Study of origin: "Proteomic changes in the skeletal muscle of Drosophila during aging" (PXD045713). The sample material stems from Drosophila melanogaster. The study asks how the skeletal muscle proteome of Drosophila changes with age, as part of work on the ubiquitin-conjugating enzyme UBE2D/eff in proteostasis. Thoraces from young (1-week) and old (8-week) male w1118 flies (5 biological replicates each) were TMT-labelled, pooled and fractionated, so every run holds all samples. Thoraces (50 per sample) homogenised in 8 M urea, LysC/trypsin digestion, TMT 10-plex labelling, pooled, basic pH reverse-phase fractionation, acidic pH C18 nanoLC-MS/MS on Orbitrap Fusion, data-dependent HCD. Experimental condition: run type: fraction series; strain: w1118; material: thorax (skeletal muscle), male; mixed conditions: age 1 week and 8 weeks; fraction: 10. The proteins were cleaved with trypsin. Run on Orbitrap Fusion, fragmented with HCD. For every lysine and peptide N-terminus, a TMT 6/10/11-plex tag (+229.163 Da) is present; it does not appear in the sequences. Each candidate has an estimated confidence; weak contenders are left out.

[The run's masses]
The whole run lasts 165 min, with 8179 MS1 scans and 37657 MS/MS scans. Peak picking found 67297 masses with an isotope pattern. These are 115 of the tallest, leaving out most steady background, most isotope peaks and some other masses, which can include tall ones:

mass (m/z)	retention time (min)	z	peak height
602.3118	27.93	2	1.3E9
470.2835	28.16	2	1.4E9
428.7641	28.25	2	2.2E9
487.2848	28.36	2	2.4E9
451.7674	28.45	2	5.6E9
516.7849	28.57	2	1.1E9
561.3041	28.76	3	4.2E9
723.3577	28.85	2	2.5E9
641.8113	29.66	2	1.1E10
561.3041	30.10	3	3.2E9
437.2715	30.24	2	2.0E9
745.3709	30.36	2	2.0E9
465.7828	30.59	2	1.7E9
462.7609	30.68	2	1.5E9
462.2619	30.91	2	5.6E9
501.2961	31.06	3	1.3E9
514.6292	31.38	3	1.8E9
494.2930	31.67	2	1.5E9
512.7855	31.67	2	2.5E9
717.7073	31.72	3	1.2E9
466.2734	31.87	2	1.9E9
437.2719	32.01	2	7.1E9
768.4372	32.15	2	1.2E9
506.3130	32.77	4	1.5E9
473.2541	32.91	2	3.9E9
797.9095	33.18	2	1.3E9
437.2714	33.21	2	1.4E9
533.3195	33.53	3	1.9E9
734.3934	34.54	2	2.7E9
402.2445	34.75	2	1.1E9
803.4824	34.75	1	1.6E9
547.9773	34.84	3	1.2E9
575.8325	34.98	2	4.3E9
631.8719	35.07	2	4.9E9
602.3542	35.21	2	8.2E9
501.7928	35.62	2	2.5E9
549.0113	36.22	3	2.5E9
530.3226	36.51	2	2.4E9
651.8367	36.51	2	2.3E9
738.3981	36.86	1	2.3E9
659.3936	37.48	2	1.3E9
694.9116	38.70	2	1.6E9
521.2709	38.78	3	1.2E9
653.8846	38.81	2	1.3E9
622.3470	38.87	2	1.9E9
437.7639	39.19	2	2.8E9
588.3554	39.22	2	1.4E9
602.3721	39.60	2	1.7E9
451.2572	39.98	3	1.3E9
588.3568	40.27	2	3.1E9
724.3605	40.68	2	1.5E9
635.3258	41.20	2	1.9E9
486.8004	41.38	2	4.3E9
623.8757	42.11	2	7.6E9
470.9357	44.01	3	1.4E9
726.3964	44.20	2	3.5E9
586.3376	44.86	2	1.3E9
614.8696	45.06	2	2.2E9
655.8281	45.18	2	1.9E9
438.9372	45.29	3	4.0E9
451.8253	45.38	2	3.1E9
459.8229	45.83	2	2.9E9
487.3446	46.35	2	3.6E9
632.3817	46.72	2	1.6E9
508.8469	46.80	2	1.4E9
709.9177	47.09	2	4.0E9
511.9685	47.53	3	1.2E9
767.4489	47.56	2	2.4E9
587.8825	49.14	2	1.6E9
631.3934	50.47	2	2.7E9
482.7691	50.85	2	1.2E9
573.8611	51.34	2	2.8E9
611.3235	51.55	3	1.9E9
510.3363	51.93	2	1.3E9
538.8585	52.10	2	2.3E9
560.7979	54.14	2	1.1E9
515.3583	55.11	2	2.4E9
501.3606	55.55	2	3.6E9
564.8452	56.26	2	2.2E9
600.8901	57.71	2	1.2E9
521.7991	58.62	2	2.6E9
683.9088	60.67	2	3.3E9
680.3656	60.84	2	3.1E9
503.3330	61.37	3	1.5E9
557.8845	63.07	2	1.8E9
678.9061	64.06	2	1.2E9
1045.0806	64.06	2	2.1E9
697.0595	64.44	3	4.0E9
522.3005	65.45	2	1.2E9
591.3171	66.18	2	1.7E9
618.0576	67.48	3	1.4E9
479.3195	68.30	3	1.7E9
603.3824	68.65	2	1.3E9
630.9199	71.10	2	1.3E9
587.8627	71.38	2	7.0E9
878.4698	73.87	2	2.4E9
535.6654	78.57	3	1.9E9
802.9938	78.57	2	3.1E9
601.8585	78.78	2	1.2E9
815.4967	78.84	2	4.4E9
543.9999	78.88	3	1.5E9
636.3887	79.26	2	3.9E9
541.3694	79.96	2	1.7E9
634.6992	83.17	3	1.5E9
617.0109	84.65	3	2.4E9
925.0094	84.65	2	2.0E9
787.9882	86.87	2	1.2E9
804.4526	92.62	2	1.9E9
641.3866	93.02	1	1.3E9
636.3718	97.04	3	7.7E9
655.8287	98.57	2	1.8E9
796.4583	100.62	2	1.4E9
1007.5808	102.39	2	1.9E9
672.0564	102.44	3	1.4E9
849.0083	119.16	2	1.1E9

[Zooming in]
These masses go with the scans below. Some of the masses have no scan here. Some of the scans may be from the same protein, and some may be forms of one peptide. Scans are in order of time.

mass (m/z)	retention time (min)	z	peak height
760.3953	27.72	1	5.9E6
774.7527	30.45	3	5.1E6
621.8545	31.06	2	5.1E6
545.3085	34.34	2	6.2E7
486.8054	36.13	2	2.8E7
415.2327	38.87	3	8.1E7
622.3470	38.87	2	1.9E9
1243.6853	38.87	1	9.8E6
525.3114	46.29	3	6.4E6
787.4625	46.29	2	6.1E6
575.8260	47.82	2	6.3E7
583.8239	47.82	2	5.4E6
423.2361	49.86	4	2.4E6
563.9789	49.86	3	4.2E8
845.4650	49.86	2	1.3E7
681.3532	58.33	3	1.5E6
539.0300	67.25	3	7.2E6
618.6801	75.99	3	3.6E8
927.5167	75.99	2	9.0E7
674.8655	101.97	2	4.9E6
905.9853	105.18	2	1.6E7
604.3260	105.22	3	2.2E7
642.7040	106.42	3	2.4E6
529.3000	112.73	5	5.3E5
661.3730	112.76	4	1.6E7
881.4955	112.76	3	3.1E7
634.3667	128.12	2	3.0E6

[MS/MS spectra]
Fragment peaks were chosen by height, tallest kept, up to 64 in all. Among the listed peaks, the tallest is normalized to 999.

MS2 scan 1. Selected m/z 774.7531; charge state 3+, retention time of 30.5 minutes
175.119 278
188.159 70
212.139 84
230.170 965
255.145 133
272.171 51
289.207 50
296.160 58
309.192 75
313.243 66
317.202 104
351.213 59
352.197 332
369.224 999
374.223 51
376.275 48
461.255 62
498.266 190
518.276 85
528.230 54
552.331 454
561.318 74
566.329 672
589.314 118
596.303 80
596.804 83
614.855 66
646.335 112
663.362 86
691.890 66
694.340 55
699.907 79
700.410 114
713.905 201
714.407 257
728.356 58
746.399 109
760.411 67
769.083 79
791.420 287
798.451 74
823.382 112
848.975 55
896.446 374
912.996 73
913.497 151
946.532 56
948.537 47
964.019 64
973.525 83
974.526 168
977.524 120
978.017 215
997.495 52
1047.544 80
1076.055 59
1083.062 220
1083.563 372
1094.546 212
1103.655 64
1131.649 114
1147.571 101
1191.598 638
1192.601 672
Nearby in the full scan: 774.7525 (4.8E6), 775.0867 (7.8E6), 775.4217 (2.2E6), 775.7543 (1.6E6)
Matched peaks:
- 175.119: y1
- 230.170: cleaved tag
- 255.145: y2-NH3
- 272.171: y2
- 289.207: a1
- 296.160: internal PPT
- 317.202: b1
- 351.213: y3-H2O
- 352.197: y3-NH3
- 369.224: y3
- 374.223: b2
- 461.255: b3
- 498.266: y4
- 518.276: b4
- 528.230: internal PATEE
- 561.318: a5
- 566.329: b8++
- 589.314: b5
- 596.303: y11++
- 596.804: y11++ M+1
- 614.855: b9++
- 646.335: b6
- 713.905: b11++
- 714.407: b11++ M+1
- 728.356: y6
- 769.083: precursor-NH3+++
- 896.446: y8
- 912.996: b15++
- 913.497: b15++ M+1
- 977.524: b16++
- 978.017: b16++ M+1
- 997.495: y9
- 1094.546: y10
- 1103.655: a8
- 1131.649: b8
- 1191.598: y11
- 1192.601: y11 M+1
Suggested sequence: SGSGAGQKPPTPATEEPPR
Match probability: 0.99
Protein: Zinc finger FYVE domain-containing protein (Sara, Q960V6)

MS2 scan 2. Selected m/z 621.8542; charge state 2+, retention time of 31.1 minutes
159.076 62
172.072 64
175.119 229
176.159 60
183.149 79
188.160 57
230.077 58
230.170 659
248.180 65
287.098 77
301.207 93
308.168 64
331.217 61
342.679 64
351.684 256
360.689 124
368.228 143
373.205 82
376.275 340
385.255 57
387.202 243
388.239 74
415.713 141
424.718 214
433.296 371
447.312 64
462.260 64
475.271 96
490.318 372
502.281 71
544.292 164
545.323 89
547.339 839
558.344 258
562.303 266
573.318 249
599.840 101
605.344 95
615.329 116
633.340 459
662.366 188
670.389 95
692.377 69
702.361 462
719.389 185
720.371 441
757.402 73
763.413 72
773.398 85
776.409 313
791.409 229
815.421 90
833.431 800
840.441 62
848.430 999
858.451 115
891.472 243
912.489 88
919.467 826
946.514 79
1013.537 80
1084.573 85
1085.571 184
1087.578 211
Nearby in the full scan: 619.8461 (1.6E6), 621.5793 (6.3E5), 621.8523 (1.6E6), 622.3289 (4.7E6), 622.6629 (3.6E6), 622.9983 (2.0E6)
Matched peaks:
- 175.119: y1
- 230.170: cleaved tag
- 331.217: b1
- 368.228: y3-NH3
- 385.255: y3
- 502.281: b3
- 545.323: a4
- 573.318: b4
- 670.389: y6
- 757.402: b6
- 840.441: b7-H2O
- 858.451: b7
- 912.489: y9
Suggested sequence: TNGAPSTPIR
Match probability: 0.90
Protein: RING-type E3 ubiquitin transferase (CG11414, Q8IGT4)

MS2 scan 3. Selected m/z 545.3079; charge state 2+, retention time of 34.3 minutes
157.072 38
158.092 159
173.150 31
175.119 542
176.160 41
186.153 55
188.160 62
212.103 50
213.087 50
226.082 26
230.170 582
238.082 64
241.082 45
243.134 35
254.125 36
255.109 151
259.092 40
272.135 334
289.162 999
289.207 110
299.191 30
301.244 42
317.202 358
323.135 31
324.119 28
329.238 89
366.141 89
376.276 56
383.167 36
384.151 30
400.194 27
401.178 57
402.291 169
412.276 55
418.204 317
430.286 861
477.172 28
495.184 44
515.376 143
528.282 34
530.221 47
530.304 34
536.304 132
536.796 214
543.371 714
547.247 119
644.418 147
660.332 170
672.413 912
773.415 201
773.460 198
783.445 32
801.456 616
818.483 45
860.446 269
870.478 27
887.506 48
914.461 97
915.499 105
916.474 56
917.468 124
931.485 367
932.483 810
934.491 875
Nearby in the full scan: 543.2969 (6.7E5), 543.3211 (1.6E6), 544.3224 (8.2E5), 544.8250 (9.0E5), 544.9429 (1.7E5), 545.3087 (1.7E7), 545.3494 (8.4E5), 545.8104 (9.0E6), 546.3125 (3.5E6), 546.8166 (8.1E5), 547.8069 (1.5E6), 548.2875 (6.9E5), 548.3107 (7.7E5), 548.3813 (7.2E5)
Matched peaks:
- 158.092: y1-NH3
- 175.119: y1
- 230.170: cleaved tag
- 241.082: internal EE-H2O
- 243.134: internal IE
- 259.092: internal EE
- 272.135: y2-NH3
- 289.162: y2
- 289.207: a1
- 317.202: b1
- 400.194: y3-H2O
- 401.178: y3-NH3
- 402.291: a2
- 412.276: b2-H2O
- 418.204: y3
- 430.286: b2
- 515.376: a3
- 530.221: y4-NH3
- 536.304: precursor-H2O++
- 536.796: precursor-NH3++
- 543.371: b3
- 547.247: y4
- 644.418: a4
- 660.332: y5
- 672.413: b4
- 773.415: y6
- 773.460: a5
- 783.445: b5-H2O
- 801.456: b5
- 887.506: a6
- 915.499: b6
Suggested sequence: SLIEENR
Match probability: 0.50
Lower-ranked matches: SLLEENR, probability 0.50
These differ only by I and L, which have the same mass.
Protein: Unconventional myosin IC (Myo61F, Q23979) (or a close relative)

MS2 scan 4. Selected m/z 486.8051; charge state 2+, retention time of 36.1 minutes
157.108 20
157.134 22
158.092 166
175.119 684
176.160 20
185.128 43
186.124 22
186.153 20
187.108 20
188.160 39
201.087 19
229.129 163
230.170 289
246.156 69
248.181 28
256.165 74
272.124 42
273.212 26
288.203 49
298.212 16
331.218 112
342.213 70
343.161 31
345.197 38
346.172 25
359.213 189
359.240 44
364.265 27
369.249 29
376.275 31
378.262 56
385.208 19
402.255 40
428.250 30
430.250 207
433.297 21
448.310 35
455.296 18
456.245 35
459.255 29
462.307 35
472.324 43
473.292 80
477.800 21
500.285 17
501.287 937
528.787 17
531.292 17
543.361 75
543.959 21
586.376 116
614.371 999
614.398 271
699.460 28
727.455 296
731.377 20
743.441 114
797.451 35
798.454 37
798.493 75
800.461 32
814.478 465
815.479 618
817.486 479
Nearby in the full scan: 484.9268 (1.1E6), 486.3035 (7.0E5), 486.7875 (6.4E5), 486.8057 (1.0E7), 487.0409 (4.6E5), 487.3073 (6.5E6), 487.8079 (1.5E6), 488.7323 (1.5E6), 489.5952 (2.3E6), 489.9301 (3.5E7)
Matched peaks:
- 157.108: y1-H2O
- 157.134: internal AI-CO
- 158.092: y1-NH3
- 175.119: y1
- 185.128: internal AI
- 229.129: y2-NH3
- 230.170: cleaved tag
- 246.156: y2
- 256.165: internal AAI
- 298.212: internal AII
- 331.218: a1
- 342.213: y3-NH3
- 359.213: b1
- 359.240: y3
- 369.249: internal AAII
- 402.255: a2
- 430.250: b2
- 455.296: y4-NH3
- 472.324: y4
- 473.292: a3
- 477.800: precursor-H2O++
- 501.287: b3
- 543.361: y5
- 586.376: a4
- 614.371: b4
- 614.398: y6
- 699.460: a5
- 727.455: b5
- 798.493: b6
Suggested sequence: EAAIIAR
Match probability: 0.99
Protein: Lysosomal Pro-X carboxypeptidase (38C.55, Q9VIM0)

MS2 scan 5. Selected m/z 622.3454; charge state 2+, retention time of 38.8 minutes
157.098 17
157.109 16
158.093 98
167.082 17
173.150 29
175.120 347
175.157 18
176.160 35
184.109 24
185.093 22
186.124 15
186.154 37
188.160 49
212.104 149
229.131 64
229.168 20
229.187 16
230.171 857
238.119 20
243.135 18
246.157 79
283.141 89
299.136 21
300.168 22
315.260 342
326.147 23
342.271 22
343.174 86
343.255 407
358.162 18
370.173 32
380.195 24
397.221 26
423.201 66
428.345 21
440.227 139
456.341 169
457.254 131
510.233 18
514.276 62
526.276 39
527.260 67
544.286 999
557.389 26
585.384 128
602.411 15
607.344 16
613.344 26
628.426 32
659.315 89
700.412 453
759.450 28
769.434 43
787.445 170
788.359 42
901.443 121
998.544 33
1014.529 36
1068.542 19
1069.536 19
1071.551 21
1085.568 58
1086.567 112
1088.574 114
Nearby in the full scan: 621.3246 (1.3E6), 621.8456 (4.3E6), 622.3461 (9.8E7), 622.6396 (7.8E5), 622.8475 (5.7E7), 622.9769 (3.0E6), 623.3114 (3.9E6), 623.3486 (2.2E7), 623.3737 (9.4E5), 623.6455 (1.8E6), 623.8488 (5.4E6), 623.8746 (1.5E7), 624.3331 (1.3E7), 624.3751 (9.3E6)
Matched peaks:
- 157.098: internal SP-CO
- 157.109: y1-H2O
- 158.093: y1-NH3
- 167.082: internal SP-H2O
- 175.120: y1
- 184.109: internal PN-CO
- 185.093: internal SP
- 212.104: internal PN
- 229.131: y4++
- 230.171: cleaved tag
- 243.135: internal LE
- 246.157: y2
- 283.141: internal PNA
- 299.136: internal SPN
- 315.260: a1
- 343.174: y3-NH3
- 343.255: b1
- 358.162: internal LED
- 370.173: internal SPNA
- 428.345: a2
- 440.227: y4-NH3
- 456.341: b2
- 457.254: y4
- 526.276: y5-H2O
- 527.260: y5-NH3
- 544.286: y5
- 557.389: a3
- 585.384: b3
- 613.344: precursor-H2O++
- 659.315: y6
- 700.412: b4
- 759.450: a5
- 769.434: b5-H2O
- 787.445: b5
- 788.359: y7
- 901.443: y8
- 998.544: b7
Suggested sequence: ILEDSPNAR
Match probability: 0.99
Protein: Glutamine synthetase 2 cytoplasmic (Gs2, P20478)

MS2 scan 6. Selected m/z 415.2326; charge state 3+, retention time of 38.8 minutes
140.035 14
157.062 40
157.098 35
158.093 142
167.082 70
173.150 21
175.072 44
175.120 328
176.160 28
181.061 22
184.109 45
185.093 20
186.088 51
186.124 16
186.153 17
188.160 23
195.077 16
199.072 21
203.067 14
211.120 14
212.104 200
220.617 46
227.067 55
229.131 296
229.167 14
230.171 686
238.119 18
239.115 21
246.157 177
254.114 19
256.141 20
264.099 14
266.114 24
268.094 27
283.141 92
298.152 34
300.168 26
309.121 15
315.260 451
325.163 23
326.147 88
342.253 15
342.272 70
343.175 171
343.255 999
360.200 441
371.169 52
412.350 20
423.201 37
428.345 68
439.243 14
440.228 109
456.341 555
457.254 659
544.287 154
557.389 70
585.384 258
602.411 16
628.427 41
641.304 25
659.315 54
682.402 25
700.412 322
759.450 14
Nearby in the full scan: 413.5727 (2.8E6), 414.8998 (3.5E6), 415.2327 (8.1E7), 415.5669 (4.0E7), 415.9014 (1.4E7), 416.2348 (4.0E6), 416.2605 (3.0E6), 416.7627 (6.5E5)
Same neutral mass as scan 5, in a different charge state and at about the same time. Shared peaks include scan 5's b3, b4, y1, y2, y4, y4++, y5 and y6.
Matched peaks:
- 157.098: internal SP-CO
- 158.093: y1-NH3
- 167.082: internal SP-H2O
- 175.072: internal DS-CO
- 175.120: y1
- 184.109: internal PN-CO
- 185.093: internal SP
- 186.088: internal NA
- 203.067: internal DS
- 212.104: internal PN
- 220.617: y4-NH3++
- 229.131: y4++
- 230.171: cleaved tag
- 246.157: y2
- 283.141: internal PNA
- 315.260: a1
- 343.175: y3-NH3
- 343.255: b1
- 360.200: y3
- 428.345: a2
- 439.243: y4-H2O
- 440.228: y4-NH3
- 456.341: b2
- 457.254: y4
- 544.287: y5
- 557.389: a3
- 585.384: b3
- 641.304: y6-H2O
- 659.315: y6
- 682.402: b4-H2O
- 700.412: b4
Suggested sequence: ILEDSPNAR
Match probability: 0.99
Protein: Glutamine synthetase 2 cytoplasmic (Gs2, P20478)

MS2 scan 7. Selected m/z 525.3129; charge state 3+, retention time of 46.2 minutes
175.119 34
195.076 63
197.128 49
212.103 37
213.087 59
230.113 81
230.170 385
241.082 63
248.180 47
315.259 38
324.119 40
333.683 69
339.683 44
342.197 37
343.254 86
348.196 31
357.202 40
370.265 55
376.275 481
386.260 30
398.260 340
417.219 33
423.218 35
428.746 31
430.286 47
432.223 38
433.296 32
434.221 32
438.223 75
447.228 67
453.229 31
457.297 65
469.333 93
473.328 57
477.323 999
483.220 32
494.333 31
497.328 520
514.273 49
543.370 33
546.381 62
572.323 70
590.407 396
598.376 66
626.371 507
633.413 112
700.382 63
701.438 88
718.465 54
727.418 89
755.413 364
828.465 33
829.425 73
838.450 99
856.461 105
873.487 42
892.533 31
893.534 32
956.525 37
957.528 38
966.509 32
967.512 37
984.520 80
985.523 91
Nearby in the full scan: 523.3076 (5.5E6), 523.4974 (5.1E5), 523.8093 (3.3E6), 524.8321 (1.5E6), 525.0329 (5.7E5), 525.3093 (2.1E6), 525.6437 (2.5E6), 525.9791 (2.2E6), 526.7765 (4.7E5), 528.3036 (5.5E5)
Matched peaks:
- 212.103: internal TQ-H2O
- 230.113: internal TQ
- 230.170: cleaved tag
- 370.265: a2
- 376.275: y1
- 398.260: b2
- 469.333: a3
- 477.323: y2
- 497.328: b3
- 590.407: y3
- 598.376: a4
- 626.371: b4
- 701.438: y4-NH3
- 718.465: y4
- 727.418: a5
- 755.413: b5
- 828.465: a6
- 838.450: b6-H2O
- 856.461: b6
- 956.525: a7
- 957.528: a7 M+1
- 966.509: b7-H2O
- 967.512: b7-H2O M+1
- 984.520: b7
- 985.523: b7 M+1
Suggested sequence: PAVEETQITK
Match probability: 0.99
Protein: Tumor suppressor protein 101 (TSG101, Q9VVA7)

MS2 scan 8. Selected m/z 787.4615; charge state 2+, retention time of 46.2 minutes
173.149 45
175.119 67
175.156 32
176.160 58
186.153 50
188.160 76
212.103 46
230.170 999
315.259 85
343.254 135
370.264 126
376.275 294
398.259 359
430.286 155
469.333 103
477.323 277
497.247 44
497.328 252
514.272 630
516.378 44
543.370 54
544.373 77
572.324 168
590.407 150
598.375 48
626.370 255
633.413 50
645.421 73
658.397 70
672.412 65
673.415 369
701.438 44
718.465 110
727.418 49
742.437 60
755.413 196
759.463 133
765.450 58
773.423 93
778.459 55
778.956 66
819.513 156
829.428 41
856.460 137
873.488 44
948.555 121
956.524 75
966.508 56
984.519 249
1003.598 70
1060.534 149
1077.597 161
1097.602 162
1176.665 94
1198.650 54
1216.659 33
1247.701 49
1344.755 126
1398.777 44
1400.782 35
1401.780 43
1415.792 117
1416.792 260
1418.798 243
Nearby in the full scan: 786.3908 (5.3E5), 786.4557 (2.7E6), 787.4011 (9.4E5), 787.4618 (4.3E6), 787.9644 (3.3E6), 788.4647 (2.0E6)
The same neutral mass as scan 7, in a different charge state and at about the same time. The peaks in common include that scan's b4, b5, b6, b7, y1, y2, y3 and y4.
Matched peaks:
- 230.170: cleaved tag
- 370.264: a2
- 376.275: y1
- 398.259: b2
- 469.333: a3
- 477.323: y2
- 497.328: b3
- 590.407: y3
- 598.375: a4
- 626.370: b4
- 701.438: y4-NH3
- 718.465: y4
- 727.418: a5
- 755.413: b5
- 778.459: precursor-H2O++
- 778.956: precursor-NH3++
- 819.513: y5
- 856.460: b6
- 948.555: y6
- 956.524: a7
- 966.508: b7-H2O
- 984.519: b7
- 1077.597: y7
- 1097.602: b8
- 1176.665: y8
- 1198.650: b9
- 1247.701: y9
Suggested sequence: PAVEETQITK
Match probability: 0.99
Protein: Tumor suppressor protein 101 (TSG101, Q9VVA7)

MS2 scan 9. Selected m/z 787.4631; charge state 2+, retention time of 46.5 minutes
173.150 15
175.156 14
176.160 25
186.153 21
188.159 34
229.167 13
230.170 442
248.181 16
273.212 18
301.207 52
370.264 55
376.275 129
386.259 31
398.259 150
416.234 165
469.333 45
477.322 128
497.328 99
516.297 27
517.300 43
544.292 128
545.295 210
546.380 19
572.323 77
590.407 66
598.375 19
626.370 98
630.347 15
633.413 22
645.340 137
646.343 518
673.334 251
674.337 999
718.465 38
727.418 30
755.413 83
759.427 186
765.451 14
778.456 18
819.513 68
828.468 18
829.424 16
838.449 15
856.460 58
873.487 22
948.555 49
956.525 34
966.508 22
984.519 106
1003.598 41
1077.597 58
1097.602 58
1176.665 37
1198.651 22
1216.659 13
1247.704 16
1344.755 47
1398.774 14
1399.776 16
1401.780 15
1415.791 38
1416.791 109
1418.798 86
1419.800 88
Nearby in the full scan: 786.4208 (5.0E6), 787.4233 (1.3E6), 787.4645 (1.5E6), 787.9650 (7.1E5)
The same precursor as scan 8 and at about the same time. The peaks in common include scan 8's y2, y3, y4, y5, y6, y7, y8 and y9.
Matched peaks:
- 230.170: cleaved tag
- 370.264: a2
- 376.275: y1
- 398.259: b2
- 469.333: a3
- 477.322: y2
- 497.328: b3
- 590.407: y3
- 598.375: a4
- 626.370: b4
- 718.465: y4
- 727.418: a5
- 755.413: b5
- 778.456: precursor-H2O++
- 819.513: y5
- 828.468: a6
- 838.449: b6-H2O
- 856.460: b6
- 948.555: y6
- 956.525: a7
- 966.508: b7-H2O
- 984.519: b7
- 1077.597: y7
- 1097.602: b8
- 1176.665: y8
- 1198.651: b9
- 1247.704: y9
Suggested sequence: PAVEETQITK
Match probability: 0.99
Protein: Tumor suppressor protein 101 (TSG101, Q9VVA7)

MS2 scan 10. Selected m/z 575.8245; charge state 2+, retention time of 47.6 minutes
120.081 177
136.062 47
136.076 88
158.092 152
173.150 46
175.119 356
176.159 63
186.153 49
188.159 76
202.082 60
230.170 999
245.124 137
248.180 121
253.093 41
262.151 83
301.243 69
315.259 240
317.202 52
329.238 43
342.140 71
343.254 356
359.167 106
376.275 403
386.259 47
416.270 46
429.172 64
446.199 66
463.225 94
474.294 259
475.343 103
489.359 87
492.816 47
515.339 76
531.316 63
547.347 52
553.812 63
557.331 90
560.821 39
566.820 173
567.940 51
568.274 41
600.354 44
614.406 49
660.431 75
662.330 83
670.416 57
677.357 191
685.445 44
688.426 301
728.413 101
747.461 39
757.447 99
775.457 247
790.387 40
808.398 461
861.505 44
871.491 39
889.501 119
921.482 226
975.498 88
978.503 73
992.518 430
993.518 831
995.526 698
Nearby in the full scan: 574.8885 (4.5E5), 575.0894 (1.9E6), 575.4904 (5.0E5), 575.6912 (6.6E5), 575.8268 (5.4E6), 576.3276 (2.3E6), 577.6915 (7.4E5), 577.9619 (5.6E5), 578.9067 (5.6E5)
Matched peaks:
- 158.092: y1-NH3
- 175.119: y1
- 230.170: cleaved tag
- 245.124: y2-NH3
- 262.151: y2
- 315.259: a1
- 343.254: b1
- 359.167: y3-NH3
- 446.199: y4-NH3
- 463.225: y4
- 474.294: b2
- 547.347: a3
- 557.331: b3-H2O
- 566.820: precursor-H2O++
- 660.431: a4
- 670.416: b4-H2O
- 677.357: y6
- 688.426: b4
- 747.461: a5
- 757.447: b5-H2O
- 775.457: b5
- 790.387: y7-H2O
- 808.398: y7
- 861.505: a6
- 871.491: b6-H2O
- 889.501: b6
Suggested sequence: LMTLSNSR
Match probability: 0.99
Protein: Spectrin beta chain (beta-Spec, Q00963)

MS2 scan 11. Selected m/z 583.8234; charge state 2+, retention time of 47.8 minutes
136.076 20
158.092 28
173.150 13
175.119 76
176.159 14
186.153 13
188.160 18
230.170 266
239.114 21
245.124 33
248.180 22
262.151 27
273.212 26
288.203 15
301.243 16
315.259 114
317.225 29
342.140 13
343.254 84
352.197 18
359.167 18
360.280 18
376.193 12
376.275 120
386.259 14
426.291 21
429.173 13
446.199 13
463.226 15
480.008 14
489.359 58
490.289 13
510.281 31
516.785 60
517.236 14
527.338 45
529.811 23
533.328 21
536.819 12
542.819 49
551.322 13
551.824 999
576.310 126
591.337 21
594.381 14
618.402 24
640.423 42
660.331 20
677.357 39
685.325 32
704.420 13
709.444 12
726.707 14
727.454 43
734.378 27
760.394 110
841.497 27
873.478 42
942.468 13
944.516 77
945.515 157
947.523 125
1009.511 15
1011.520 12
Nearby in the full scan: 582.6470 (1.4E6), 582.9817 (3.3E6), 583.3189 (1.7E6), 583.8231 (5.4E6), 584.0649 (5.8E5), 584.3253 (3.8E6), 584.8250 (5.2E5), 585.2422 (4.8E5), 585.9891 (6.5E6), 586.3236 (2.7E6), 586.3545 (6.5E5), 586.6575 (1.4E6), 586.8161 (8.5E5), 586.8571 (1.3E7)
Relative to scan 10, this peptide measures about 16.00 Da heavier. Recurring here: that scan's b1, y1, y2, y4 and y6. Moved by the same mass: scan 10's b2 to 490.289, b4 to 704.420.
Matched peaks:
- 158.092: y1-NH3
- 175.119: y1
- 230.170: cleaved tag
- 245.124: y2-NH3
- 262.151: y2
- 315.259: a1
- 343.254: b1
- 359.167: y3-NH3
- 376.193: y3
- 426.291: b2-CH4SO
- 446.199: y4-NH3
- 463.226: y4
- 490.289: b2
- 527.338: b3-CH4SO
- 551.824: precursor-CH4SO++
- 576.310: y5
- 591.337: b3
- 640.423: b4-CH4SO
- 660.331: y6-NH3
- 677.357: y6
- 704.420: b4
- 727.454: b5-CH4SO
- 760.394: y7-CH4SO
- 841.497: b6-CH4SO
Suggested sequence: LM[Oxidation]TLSNSR
Match probability: 0.99
Protein: Spectrin beta chain (beta-Spec, Q00963)

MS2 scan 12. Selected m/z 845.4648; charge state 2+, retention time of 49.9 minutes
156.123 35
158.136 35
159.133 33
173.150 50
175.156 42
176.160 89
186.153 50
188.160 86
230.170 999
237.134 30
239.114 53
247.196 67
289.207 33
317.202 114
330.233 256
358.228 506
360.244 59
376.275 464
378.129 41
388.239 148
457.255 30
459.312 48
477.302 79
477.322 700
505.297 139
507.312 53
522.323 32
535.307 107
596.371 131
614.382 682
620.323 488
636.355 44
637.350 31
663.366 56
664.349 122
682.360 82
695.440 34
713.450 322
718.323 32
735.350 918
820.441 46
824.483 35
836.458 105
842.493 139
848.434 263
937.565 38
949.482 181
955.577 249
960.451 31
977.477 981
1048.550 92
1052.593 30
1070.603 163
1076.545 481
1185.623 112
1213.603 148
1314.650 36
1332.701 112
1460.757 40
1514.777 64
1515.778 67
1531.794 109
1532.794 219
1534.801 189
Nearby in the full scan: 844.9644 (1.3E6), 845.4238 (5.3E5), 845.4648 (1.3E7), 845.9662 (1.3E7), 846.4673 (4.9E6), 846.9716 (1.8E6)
Matched peaks:
- 230.170: cleaved tag
- 237.134: internal VH
- 239.114: internal HT
- 330.233: a1
- 358.228: b1
- 376.275: y1
- 378.129: internal FDD
- 459.312: y2-H2O
- 477.302: a2
- 477.322: y2
- 505.297: b2
- 596.371: y3-H2O
- 614.382: y3
- 620.323: b3
- 695.440: y4-H2O
- 713.450: y4
- 718.323: b4-NH3
- 735.350: b4
- 820.441: a5
- 824.483: y5-H2O
- 836.458: precursor-H2O++
- 842.493: y5
- 848.434: b5
- 937.565: y6-H2O
- 949.482: a6
- 955.577: y6
- 960.451: b6-NH3
- 977.477: b6
- 1048.550: a7
- 1052.593: y7-H2O
- 1070.603: y7
- 1076.545: b7
- 1185.623: y8
- 1213.603: b8
- 1314.650: b9
- 1332.701: y9
Suggested sequence: QFDDLEVHTK
Match probability: 0.99
Protein: Spectrin beta chain (beta-Spec, Q00963)

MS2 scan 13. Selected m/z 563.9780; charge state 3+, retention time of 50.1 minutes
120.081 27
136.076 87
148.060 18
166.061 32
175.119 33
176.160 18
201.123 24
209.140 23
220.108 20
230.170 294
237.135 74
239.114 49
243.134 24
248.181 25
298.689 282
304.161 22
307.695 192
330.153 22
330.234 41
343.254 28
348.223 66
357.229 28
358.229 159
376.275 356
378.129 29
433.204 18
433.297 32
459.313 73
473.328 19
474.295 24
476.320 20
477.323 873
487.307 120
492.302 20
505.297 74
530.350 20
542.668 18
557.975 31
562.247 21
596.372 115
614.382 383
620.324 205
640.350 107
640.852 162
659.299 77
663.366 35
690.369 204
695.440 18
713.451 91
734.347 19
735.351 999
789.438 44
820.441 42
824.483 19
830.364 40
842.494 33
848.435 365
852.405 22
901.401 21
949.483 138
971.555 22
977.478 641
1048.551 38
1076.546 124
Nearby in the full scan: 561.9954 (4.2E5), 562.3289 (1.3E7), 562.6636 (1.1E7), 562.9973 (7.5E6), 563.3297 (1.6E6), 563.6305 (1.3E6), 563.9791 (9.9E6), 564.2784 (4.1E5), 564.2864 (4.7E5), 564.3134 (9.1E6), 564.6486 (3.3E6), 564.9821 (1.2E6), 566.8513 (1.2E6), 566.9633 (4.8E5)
The same neutral mass as scan 12, at another charge and at about the same time. Shared peaks include scan 12's b5, b6, b7, y1, y2, y3, y4 and y5.
Matched peaks:
- 120.081: imm(F)
- 209.140: internal VH-CO
- 230.170: cleaved tag
- 237.135: internal VH
- 239.114: internal HT
- 243.134: internal LE
- 298.689: y3-H2O++
- 307.695: y3++
- 330.234: a1
- 348.223: y4-H2O++
- 357.229: y4++
- 358.229: b1
- 376.275: y1
- 378.129: internal FDD
- 459.313: y2-H2O
- 477.323: y2
- 505.297: b2
- 557.975: precursor-H2O+++
- 596.372: y3-H2O
- 614.382: y3
- 620.324: b3
- 695.440: y4-H2O
- 713.451: y4
- 735.351: b4
- 820.441: a5
- 824.483: y5-H2O
- 842.494: y5
- 848.435: b5
- 949.483: a6
- 977.478: b6
- 1048.551: a7
- 1076.546: b7
Suggested sequence: QFDDLEVHTK
Match probability: 0.99
Protein: Spectrin beta chain (beta-Spec, Q00963)

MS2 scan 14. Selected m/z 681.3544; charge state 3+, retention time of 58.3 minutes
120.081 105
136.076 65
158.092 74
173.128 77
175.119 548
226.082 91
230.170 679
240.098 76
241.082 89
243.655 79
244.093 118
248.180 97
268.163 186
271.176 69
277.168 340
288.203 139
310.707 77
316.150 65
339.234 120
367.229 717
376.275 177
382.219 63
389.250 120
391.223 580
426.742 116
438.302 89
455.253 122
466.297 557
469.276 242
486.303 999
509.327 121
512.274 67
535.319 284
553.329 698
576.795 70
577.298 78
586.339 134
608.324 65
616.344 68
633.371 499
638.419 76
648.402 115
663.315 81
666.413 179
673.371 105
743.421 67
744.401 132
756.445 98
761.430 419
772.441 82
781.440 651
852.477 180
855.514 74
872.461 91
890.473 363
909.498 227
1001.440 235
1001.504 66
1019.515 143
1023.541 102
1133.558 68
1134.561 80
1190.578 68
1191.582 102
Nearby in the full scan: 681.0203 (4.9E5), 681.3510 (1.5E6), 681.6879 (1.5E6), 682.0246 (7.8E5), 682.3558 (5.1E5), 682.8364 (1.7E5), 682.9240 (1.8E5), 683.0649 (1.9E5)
Matched peaks:
- 120.081: imm(F)
- 158.092: y1-NH3
- 175.119: y1
- 226.082: internal NE-H2O
- 230.170: cleaved tag
- 243.655: y4++
- 244.093: internal NE
- 268.163: b3-H2O++
- 271.176: y2-NH3
- 277.168: b3++
- 288.203: y2
- 316.150: internal SID
- 339.234: a1
- 367.229: b1
- 382.219: b5-H2O++
- 389.250: y3
- 391.223: b5++
- 426.742: b6++
- 438.302: a2
- 455.253: b7++
- 466.297: b2
- 469.276: y4-NH3
- 486.303: y4
- 512.274: b8++
- 535.319: b3-H2O
- 553.329: b3
- 576.795: b9++
- 577.298: b9++ M+1
- 616.344: y5-NH3
- 633.371: y5
- 638.419: a4
- 648.402: b4-H2O
- 666.413: b4
- 743.421: y6-H2O
- 744.401: y6-NH3
- 761.430: y6
- 781.440: b5
- 852.477: b6
- 872.461: y7-H2O
- 890.473: y7
- 909.498: b7
- 1001.504: y8-H2O
- 1019.515: y8
- 1023.541: b8
- 1133.558: y9
- 1134.561: y9 M+1
- 1190.578: y10
Suggested sequence: HVSIDAGNEEQFPTLR
Match probability: 0.99
Protein: RING-type E3 ubiquitin transferase (CG11414, Q8IGT4)

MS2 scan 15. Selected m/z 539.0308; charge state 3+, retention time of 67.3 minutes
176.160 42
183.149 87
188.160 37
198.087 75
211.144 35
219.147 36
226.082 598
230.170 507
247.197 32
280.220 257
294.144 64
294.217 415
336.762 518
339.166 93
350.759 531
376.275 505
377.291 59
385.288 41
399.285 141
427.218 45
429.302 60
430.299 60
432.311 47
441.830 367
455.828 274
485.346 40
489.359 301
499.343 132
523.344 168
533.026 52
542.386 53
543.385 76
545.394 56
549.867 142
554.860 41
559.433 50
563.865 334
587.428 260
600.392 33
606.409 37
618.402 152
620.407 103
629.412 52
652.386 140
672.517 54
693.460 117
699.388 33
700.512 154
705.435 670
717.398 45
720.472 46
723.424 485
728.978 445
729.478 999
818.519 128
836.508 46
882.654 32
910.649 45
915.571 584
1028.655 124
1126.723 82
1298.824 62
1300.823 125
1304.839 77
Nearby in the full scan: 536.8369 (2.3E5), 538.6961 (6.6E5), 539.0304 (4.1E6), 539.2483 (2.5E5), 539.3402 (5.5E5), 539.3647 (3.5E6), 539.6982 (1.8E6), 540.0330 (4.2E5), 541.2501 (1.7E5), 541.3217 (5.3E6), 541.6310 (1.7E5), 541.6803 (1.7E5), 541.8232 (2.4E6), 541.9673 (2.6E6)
Matched peaks:
- 183.149: internal LP-CO
- 211.144: internal LP
- 230.170: cleaved tag
- 294.217: b1++
- 350.759: b2++
- 376.275: y1
- 399.285: b3++
- 427.218: internal PISE
- 455.828: b4++
- 489.359: y2
- 499.343: b5++
- 533.026: precursor-H2O+++
- 554.860: b6-H2O++
- 559.433: a1
- 563.865: b6++
- 587.428: b1
- 600.392: y3-H2O
- 618.402: y3
- 620.407: b7++
- 672.517: a2
- 700.512: b2
- 705.435: y4
- 818.519: y5
- 882.654: a4
- 910.649: b4
- 915.571: y6
- 1028.655: y7
- 1126.723: b6
Suggested sequence: KLPISEIK
Match probability: 0.99
Protein: RE62284p (Ced-12, Q8MS15)

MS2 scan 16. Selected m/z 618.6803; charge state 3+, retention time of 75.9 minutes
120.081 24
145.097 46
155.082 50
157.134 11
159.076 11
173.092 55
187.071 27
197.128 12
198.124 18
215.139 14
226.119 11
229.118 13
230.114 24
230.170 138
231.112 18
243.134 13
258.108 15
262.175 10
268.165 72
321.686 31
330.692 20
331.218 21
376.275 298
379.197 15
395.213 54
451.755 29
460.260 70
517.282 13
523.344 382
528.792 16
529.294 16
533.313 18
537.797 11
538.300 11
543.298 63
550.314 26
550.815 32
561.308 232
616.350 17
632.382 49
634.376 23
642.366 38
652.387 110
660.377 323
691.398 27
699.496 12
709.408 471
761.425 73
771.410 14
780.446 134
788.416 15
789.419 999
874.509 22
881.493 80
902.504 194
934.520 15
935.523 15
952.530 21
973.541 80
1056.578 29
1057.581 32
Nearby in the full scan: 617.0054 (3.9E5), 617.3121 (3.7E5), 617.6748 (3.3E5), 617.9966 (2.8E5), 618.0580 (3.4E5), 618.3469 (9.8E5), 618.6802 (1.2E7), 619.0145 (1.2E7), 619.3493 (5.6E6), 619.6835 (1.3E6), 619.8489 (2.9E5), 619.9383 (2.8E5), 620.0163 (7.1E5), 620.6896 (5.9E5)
Matched peaks:
- 120.081: imm(F)
- 145.097: internal AT-CO
- 155.082: internal AT-H2O
- 159.076: internal GE-CO
- 173.092: internal AT
- 187.071: internal GE
- 215.139: internal EL-CO
- 229.118: internal VE
- 230.114: internal TAG
- 230.170: cleaved tag
- 243.134: internal EL
- 258.108: internal AGE
- 262.175: y2++
- 331.218: b1
- 376.275: y1
- 460.260: b2
- 523.344: y2
- 533.313: y8++
- 543.298: b3-H2O
- 561.308: b3
- 632.382: a4
- 634.376: y3-H2O
- 642.366: b4-H2O
- 652.387: y3
- 660.377: b4
- 691.398: y4-H2O
- 709.408: y4
- 761.425: a5
- 771.410: b5-H2O
- 780.446: y5
- 789.419: b5
- 874.509: a6
- 881.493: y6
- 902.504: b6
- 934.520: y7-H2O
- 935.523: y7-H2O M+1
- 952.530: y7
- 973.541: b7
- 1056.578: b8-H2O
- 1057.581: b8-H2O M+1
Suggested sequence: TETVELATAGEFK
Match probability: 0.99
Protein: TEP1-F (Tep4, M9PDR0)

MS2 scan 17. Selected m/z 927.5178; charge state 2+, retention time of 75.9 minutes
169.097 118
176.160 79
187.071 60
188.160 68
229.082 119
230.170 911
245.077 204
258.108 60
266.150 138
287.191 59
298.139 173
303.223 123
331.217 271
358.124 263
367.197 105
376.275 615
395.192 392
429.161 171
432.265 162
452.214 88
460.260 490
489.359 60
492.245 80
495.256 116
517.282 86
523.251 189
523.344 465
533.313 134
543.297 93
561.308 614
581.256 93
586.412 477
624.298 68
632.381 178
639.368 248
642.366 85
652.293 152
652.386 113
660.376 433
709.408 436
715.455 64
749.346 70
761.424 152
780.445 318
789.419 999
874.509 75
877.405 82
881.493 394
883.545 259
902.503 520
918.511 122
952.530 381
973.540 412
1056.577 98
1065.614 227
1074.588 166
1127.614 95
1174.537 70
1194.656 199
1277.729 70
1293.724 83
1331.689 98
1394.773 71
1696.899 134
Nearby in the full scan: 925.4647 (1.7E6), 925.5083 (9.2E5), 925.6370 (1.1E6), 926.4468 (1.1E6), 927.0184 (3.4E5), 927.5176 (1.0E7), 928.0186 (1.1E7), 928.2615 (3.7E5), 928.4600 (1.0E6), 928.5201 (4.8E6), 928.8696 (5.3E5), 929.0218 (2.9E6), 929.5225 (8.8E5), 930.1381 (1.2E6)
The same neutral mass as scan 16, in a different charge state and at about the same time. The peaks in common include scan 16's y1, y2, y3, y4, y5, y6, y7 and y8++.
Matched peaks:
- 187.071: internal GE
- 230.170: cleaved tag
- 258.108: internal AGE
- 303.223: a1
- 331.217: b1
- 376.275: y1
- 432.265: a2
- 460.260: b2
- 523.344: y2
- 533.313: y8++
- 543.297: b3-H2O
- 561.308: b3
- 632.381: a4
- 642.366: b4-H2O
- 652.386: y3
- 660.376: b4
- 709.408: y4
- 761.424: a5
- 780.445: y5
- 789.419: b5
- 874.509: a6
- 881.493: y6
- 902.503: b6
- 918.511: precursor-H2O++
- 952.530: y7
- 973.540: b7
- 1056.577: b8-H2O
- 1065.614: y8
- 1074.588: b8
- 1127.614: b9-H2O
- 1194.656: y9
- 1293.724: y10
- 1331.689: b11
- 1394.773: y11
Suggested sequence: TETVELATAGEFK
Match probability: 0.99
Protein: TEP1-F (Tep4, M9PDR0)

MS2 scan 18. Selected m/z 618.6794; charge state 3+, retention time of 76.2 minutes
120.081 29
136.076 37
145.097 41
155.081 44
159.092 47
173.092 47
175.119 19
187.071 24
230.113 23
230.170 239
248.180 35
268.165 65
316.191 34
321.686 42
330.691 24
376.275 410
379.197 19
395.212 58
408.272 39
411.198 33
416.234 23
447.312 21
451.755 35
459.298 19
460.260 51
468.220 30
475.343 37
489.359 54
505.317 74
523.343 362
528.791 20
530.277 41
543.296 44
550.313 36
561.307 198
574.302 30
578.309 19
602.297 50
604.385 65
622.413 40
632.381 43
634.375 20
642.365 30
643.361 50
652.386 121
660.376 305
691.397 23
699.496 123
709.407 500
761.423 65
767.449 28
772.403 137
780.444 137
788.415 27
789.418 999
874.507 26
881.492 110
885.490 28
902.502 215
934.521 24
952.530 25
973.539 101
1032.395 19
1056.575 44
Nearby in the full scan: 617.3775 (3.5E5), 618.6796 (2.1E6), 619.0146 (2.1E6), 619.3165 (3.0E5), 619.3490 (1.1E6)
Same precursor as scan 16 and at about the same time. The peaks in common include scan 16's b7, y1, y2, y3, y4, y5, y6 and y7.
Matched peaks:
- 120.081: imm(F)
- 145.097: internal AT-CO
- 155.081: internal AT-H2O
- 173.092: internal AT
- 187.071: internal GE
- 230.113: internal TAG
- 230.170: cleaved tag
- 376.275: y1
- 460.260: b2
- 523.343: y2
- 543.296: b3-H2O
- 561.307: b3
- 632.381: a4
- 634.375: y3-H2O
- 642.365: b4-H2O
- 652.386: y3
- 660.376: b4
- 691.397: y4-H2O
- 709.407: y4
- 761.423: a5
- 780.444: y5
- 789.418: b5
- 874.507: a6
- 881.492: y6
- 902.502: b6
- 934.521: y7-H2O
- 952.530: y7
- 973.539: b7
- 1056.575: b8-H2O
Suggested sequence: TETVELATAGEFK
Match probability: 0.99
Protein: TEP1-F (Tep4, M9PDR0)

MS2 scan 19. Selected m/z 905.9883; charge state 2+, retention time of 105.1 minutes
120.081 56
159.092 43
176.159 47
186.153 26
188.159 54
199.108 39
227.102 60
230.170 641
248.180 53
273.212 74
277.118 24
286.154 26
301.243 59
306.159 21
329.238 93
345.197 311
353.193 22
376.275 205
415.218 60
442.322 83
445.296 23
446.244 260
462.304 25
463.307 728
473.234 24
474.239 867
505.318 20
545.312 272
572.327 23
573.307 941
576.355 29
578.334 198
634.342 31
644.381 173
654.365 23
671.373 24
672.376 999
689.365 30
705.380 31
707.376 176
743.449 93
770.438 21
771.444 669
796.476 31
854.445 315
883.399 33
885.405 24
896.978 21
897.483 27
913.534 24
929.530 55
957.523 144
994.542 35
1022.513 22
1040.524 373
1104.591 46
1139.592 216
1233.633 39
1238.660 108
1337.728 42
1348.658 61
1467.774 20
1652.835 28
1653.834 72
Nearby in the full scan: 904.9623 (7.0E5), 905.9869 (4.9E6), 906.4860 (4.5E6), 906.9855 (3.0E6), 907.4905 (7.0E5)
Matched peaks:
- 120.081: imm(F)
- 159.092: imm(W)
- 230.170: cleaved tag
- 277.118: internal FE
- 286.154: internal VW
- 345.197: b1
- 376.275: y1
- 445.296: y2-H2O
- 446.244: a2
- 463.307: y2
- 474.239: b2
- 545.312: a3
- 573.307: b3
- 578.334: y3
- 644.381: a4
- 654.365: b4-H2O
- 672.376: b4
- 689.365: y4-H2O
- 707.376: y4
- 743.449: a5
- 771.444: b5
- 854.445: y5
- 896.978: precursor-H2O++
- 897.483: precursor-H2O++ M+1
- 929.530: a6
- 957.523: b6
- 1022.513: y6-H2O
- 1040.524: y6
- 1104.591: b7
- 1139.592: y7
- 1233.633: b8
- 1238.660: y8
- 1337.728: y9
- 1348.658: b9
Suggested sequence: DEVVVWFEDSK
Match probability: 0.99
Protein: TEP1-F (Tep4, M9PDR0)

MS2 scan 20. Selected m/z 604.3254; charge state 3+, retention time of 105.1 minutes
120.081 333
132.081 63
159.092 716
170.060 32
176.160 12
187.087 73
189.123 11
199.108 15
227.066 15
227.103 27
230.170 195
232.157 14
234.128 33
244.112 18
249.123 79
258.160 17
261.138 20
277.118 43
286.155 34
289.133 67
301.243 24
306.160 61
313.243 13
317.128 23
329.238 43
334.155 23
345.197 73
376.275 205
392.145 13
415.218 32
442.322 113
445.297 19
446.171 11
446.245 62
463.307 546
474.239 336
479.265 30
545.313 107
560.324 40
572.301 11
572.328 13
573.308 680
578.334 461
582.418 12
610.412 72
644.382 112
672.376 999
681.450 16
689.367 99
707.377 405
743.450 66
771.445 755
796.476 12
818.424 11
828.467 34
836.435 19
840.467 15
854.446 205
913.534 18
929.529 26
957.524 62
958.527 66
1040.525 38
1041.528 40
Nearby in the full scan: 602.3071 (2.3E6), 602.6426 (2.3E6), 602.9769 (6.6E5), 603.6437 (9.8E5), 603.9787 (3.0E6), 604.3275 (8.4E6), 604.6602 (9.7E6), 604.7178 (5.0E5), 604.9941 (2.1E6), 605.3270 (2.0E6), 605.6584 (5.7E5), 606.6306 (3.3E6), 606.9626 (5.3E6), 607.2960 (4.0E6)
Same neutral mass as scan 19, at another charge and at about the same time. The peaks in common include scan 19's b5, b6, y1, y2, y3, y4, y5 and y6.
Matched peaks:
- 120.081: imm(F)
- 159.092: imm(W)
- 230.170: cleaved tag
- 232.157: y2++
- 249.123: internal FE-CO
- 258.160: internal VW-CO
- 277.118: internal FE
- 286.155: internal VW
- 306.160: internal WF-CO
- 334.155: internal WF
- 345.197: b1
- 376.275: y1
- 392.145: internal FED
- 445.297: y2-H2O
- 446.245: a2
- 463.307: y2
- 474.239: b2
- 545.313: a3
- 560.324: y3-H2O
- 573.308: b3
- 578.334: y3
- 644.382: a4
- 672.376: b4
- 689.367: y4-H2O
- 707.377: y4
- 743.450: a5
- 771.445: b5
- 836.435: y5-H2O
- 854.446: y5
- 929.529: a6
- 957.524: b6
- 958.527: b6 M+1
- 1040.525: y6
- 1041.528: y6 M+1
Suggested sequence: DEVVVWFEDSK
Match probability: 0.99
Protein: TEP1-F (Tep4, M9PDR0)

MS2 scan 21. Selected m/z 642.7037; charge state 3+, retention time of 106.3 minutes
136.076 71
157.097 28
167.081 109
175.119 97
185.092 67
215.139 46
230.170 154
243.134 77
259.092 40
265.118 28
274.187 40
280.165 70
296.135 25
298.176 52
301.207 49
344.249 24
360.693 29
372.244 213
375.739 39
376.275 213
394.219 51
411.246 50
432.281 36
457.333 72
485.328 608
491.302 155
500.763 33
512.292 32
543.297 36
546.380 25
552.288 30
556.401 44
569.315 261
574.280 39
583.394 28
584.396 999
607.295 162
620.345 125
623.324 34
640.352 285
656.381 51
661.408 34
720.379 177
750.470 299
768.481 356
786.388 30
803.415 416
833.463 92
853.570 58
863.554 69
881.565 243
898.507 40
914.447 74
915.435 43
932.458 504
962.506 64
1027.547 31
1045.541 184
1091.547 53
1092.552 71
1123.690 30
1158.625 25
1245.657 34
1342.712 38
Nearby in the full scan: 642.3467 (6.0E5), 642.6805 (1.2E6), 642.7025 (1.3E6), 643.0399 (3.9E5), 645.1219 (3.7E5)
Matched peaks:
- 136.076: imm(Y)
- 157.097: internal PS-CO
- 167.081: internal PS-H2O
- 175.119: y1
- 185.092: internal PS
- 215.139: internal IE-CO
- 230.170: cleaved tag
- 243.134: internal IE
- 274.187: y2
- 280.165: internal PSL-H2O
- 296.135: internal GTH
- 298.176: internal PSL
- 301.207: b1
- 344.249: a2
- 372.244: b2
- 394.219: y3-NH3
- 411.246: y3
- 457.333: a3
- 485.328: b3
- 512.292: y4
- 552.288: y5-NH3
- 556.401: a4
- 569.315: y5
- 584.396: b4
- 640.352: y6
- 750.470: b6-H2O
- 768.481: b6
- 786.388: y7-NH3
- 803.415: y7
- 853.570: a7
- 863.554: b7-H2O
- 881.565: b7
- 914.447: y8-H2O
- 915.435: y8-NH3
- 932.458: y8
- 1045.541: y9
- 1123.690: b9
- 1158.625: y10
- 1245.657: y11
- 1342.712: y12
Suggested sequence: AAIVPSLIEYAGTHVR
Match probability: 0.99
Protein: Vacuolar protein sorting-associated protein 45 (Vps45, Q9VHB5)
Probably mixed in: TM[Oxidation]ELIEELTEDK/3 at m/z 642.35, with y1 376.275, y2 491.302, b3 607.295, y3 620.345, b4 720.379, b5 833.463, b6 962.506, b7 1091.547

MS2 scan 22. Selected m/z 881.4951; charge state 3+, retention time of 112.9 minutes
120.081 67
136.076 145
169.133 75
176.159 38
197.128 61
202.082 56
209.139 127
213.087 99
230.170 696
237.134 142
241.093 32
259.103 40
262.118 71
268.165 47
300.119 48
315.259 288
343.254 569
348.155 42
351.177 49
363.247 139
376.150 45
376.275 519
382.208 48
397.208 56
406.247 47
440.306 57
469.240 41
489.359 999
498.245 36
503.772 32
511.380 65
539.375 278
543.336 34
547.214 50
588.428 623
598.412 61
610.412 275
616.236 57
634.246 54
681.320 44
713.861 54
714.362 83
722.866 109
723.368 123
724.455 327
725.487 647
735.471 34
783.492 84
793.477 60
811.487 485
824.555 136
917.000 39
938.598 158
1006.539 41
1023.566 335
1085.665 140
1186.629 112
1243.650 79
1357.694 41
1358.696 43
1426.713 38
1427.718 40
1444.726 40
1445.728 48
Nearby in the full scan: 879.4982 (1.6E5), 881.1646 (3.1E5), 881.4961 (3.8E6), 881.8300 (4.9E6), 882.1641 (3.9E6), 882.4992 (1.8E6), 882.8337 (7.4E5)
Matched peaks:
- 120.081: imm(F)
- 136.076: imm(Y)
- 169.133: internal PV-CO
- 197.128: internal PV
- 202.082: internal NS
- 209.139: internal VH-CO
- 213.087: internal PD
- 230.170: cleaved tag
- 237.134: internal VH
- 241.093: internal GNS-H2O
- 259.103: internal GNS
- 262.118: internal FN
- 268.165: internal PVA
- 300.119: internal SPD
- 315.259: a1
- 343.254: b1
- 351.177: internal NVH
- 363.247: y4++
- 376.150: internal PDY
- 376.275: y1
- 382.208: internal PVAN
- 440.306: b2
- 469.240: internal PVANS
- 489.359: y2
- 498.245: internal FNVH
- 511.380: a3
- 539.375: b3
- 543.336: y7++
- 547.214: internal PDYGN
- 588.428: y3
- 610.412: b4
- 634.246: internal PDYGNS
- 724.455: b5
- 725.487: y4
- 783.492: a6
- 793.477: b6-H2O
- 811.487: b6
- 824.555: y5
- 938.598: y6
- 1006.539: b8-NH3
- 1023.566: b8
- 1085.665: y7
- 1186.629: b9
- 1243.650: b10
- 1357.694: b11
- 1358.696: b11 M+1
- 1426.713: b12-H2O
- 1427.718: b12-H2O M+1
- 1444.726: b12
- 1445.728: b12 M+1
Suggested sequence: LPVANSPDYGNSLFNVHVLK
Match probability: 0.99
Protein: Spectrin beta chain (beta-Spec, Q00963)

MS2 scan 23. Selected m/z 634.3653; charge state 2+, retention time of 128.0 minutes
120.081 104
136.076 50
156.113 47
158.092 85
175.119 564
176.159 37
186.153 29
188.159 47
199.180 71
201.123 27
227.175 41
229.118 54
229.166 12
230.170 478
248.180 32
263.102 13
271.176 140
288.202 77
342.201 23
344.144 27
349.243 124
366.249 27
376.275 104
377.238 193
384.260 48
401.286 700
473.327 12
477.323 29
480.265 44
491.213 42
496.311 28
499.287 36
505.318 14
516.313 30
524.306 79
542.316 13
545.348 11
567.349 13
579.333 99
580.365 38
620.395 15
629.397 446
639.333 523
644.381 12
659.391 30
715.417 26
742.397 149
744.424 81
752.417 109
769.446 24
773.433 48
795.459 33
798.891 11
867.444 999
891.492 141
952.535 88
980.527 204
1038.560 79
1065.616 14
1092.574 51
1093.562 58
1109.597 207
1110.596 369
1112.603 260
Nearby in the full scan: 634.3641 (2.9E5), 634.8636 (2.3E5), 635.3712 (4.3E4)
Matched peaks:
- 120.081: imm(F)
- 158.092: y1-NH3
- 175.119: y1
- 199.180: internal LL-CO
- 201.123: internal DL-CO
- 227.175: internal LL
- 229.118: internal DL
- 230.170: cleaved tag
- 263.102: internal FD
- 271.176: y2-NH3
- 288.202: y2
- 342.201: internal LDL
- 344.144: internal DLD
- 349.243: a1
- 377.238: b1
- 384.260: y3-NH3
- 401.286: y3
- 491.213: internal FDLD
- 496.311: a2
- 499.287: y4-NH3
- 516.313: y4
- 524.306: b2
- 629.397: y5
- 639.333: b3
- 744.424: y6
- 752.417: b4
- 867.444: b5
- 891.492: y7
- 952.535: a6
- 980.527: b6
Suggested sequence: FFDLDLLR
Match probability: 0.99
Protein: BcDNA.LD28120 (out, Q9V3F9)

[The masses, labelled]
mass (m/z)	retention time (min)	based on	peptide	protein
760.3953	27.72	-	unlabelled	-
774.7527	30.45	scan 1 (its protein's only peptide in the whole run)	SGSGAGQKPPTPATEEPPR	Sara (rests on one peptide)
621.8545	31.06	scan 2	TNGAPSTPIR	RING-type E3 ubiquitin transferase (Q8IGT4)
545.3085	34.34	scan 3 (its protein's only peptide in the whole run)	SLIEENR (I or L uncertain)	Myo61F (or a close relative) (rests on one peptide)
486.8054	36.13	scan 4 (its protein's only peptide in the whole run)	EAAIIAR	38C.55 (rests on one peptide)
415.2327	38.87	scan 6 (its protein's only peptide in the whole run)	ILEDSPNAR	Gs2 (rests on one peptide)
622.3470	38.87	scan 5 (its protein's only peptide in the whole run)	ILEDSPNAR	Gs2 (rests on one peptide)
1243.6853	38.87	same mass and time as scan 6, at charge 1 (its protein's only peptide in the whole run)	ILEDSPNAR	Gs2 (rests on one peptide)
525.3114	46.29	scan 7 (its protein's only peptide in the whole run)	PAVEETQITK	TSG101 (rests on one peptide)
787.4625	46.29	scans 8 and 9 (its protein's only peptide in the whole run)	PAVEETQITK	TSG101 (rests on one peptide)
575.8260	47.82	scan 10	LMTLSNSR	beta-Spec
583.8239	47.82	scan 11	LM[Oxidation]TLSNSR	beta-Spec
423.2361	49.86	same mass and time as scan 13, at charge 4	QFDDLEVHTK	beta-Spec
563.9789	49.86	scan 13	QFDDLEVHTK	beta-Spec
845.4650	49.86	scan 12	QFDDLEVHTK	beta-Spec
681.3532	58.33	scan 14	HVSIDAGNEEQFPTLR	RING-type E3 ubiquitin transferase (Q8IGT4)
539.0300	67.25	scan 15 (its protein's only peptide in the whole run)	KLPISEIK	Ced-12 (rests on one peptide)
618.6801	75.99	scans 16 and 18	TETVELATAGEFK	Tep4
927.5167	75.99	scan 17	TETVELATAGEFK	Tep4
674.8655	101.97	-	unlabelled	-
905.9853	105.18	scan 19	DEVVVWFEDSK	Tep4
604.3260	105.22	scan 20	DEVVVWFEDSK	Tep4
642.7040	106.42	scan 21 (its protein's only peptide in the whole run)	AAIVPSLIEYAGTHVR	Vps45 (rests on one peptide)
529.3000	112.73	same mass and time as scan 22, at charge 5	LPVANSPDYGNSLFNVHVLK	beta-Spec
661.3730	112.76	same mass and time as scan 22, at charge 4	LPVANSPDYGNSLFNVHVLK	beta-Spec
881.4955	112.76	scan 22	LPVANSPDYGNSLFNVHVLK	beta-Spec
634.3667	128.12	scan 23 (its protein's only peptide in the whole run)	FFDLDLLR	out (rests on one peptide)

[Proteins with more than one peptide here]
- Scans 2 and 14: 2 peptides of RING-type E3 ubiquitin transferase (CG11414, Q8IGT4). These scans cover residues 348-363 and 664-673 of its 867 residues.
- Scans 10, 11, 12, 13 and 22: 3 peptides of Spectrin beta chain (beta-Spec, Q00963). These scans cover residues 1361-1370, 1507-1526 and 1993-2000 of its 2291 residues.
- Scans 16, 17, 18, 19 and 20: 2 peptides of TEP1-F (Tep4, M9PDR0). These scans cover residues 71-83 and 157-167 of its 1498 residues.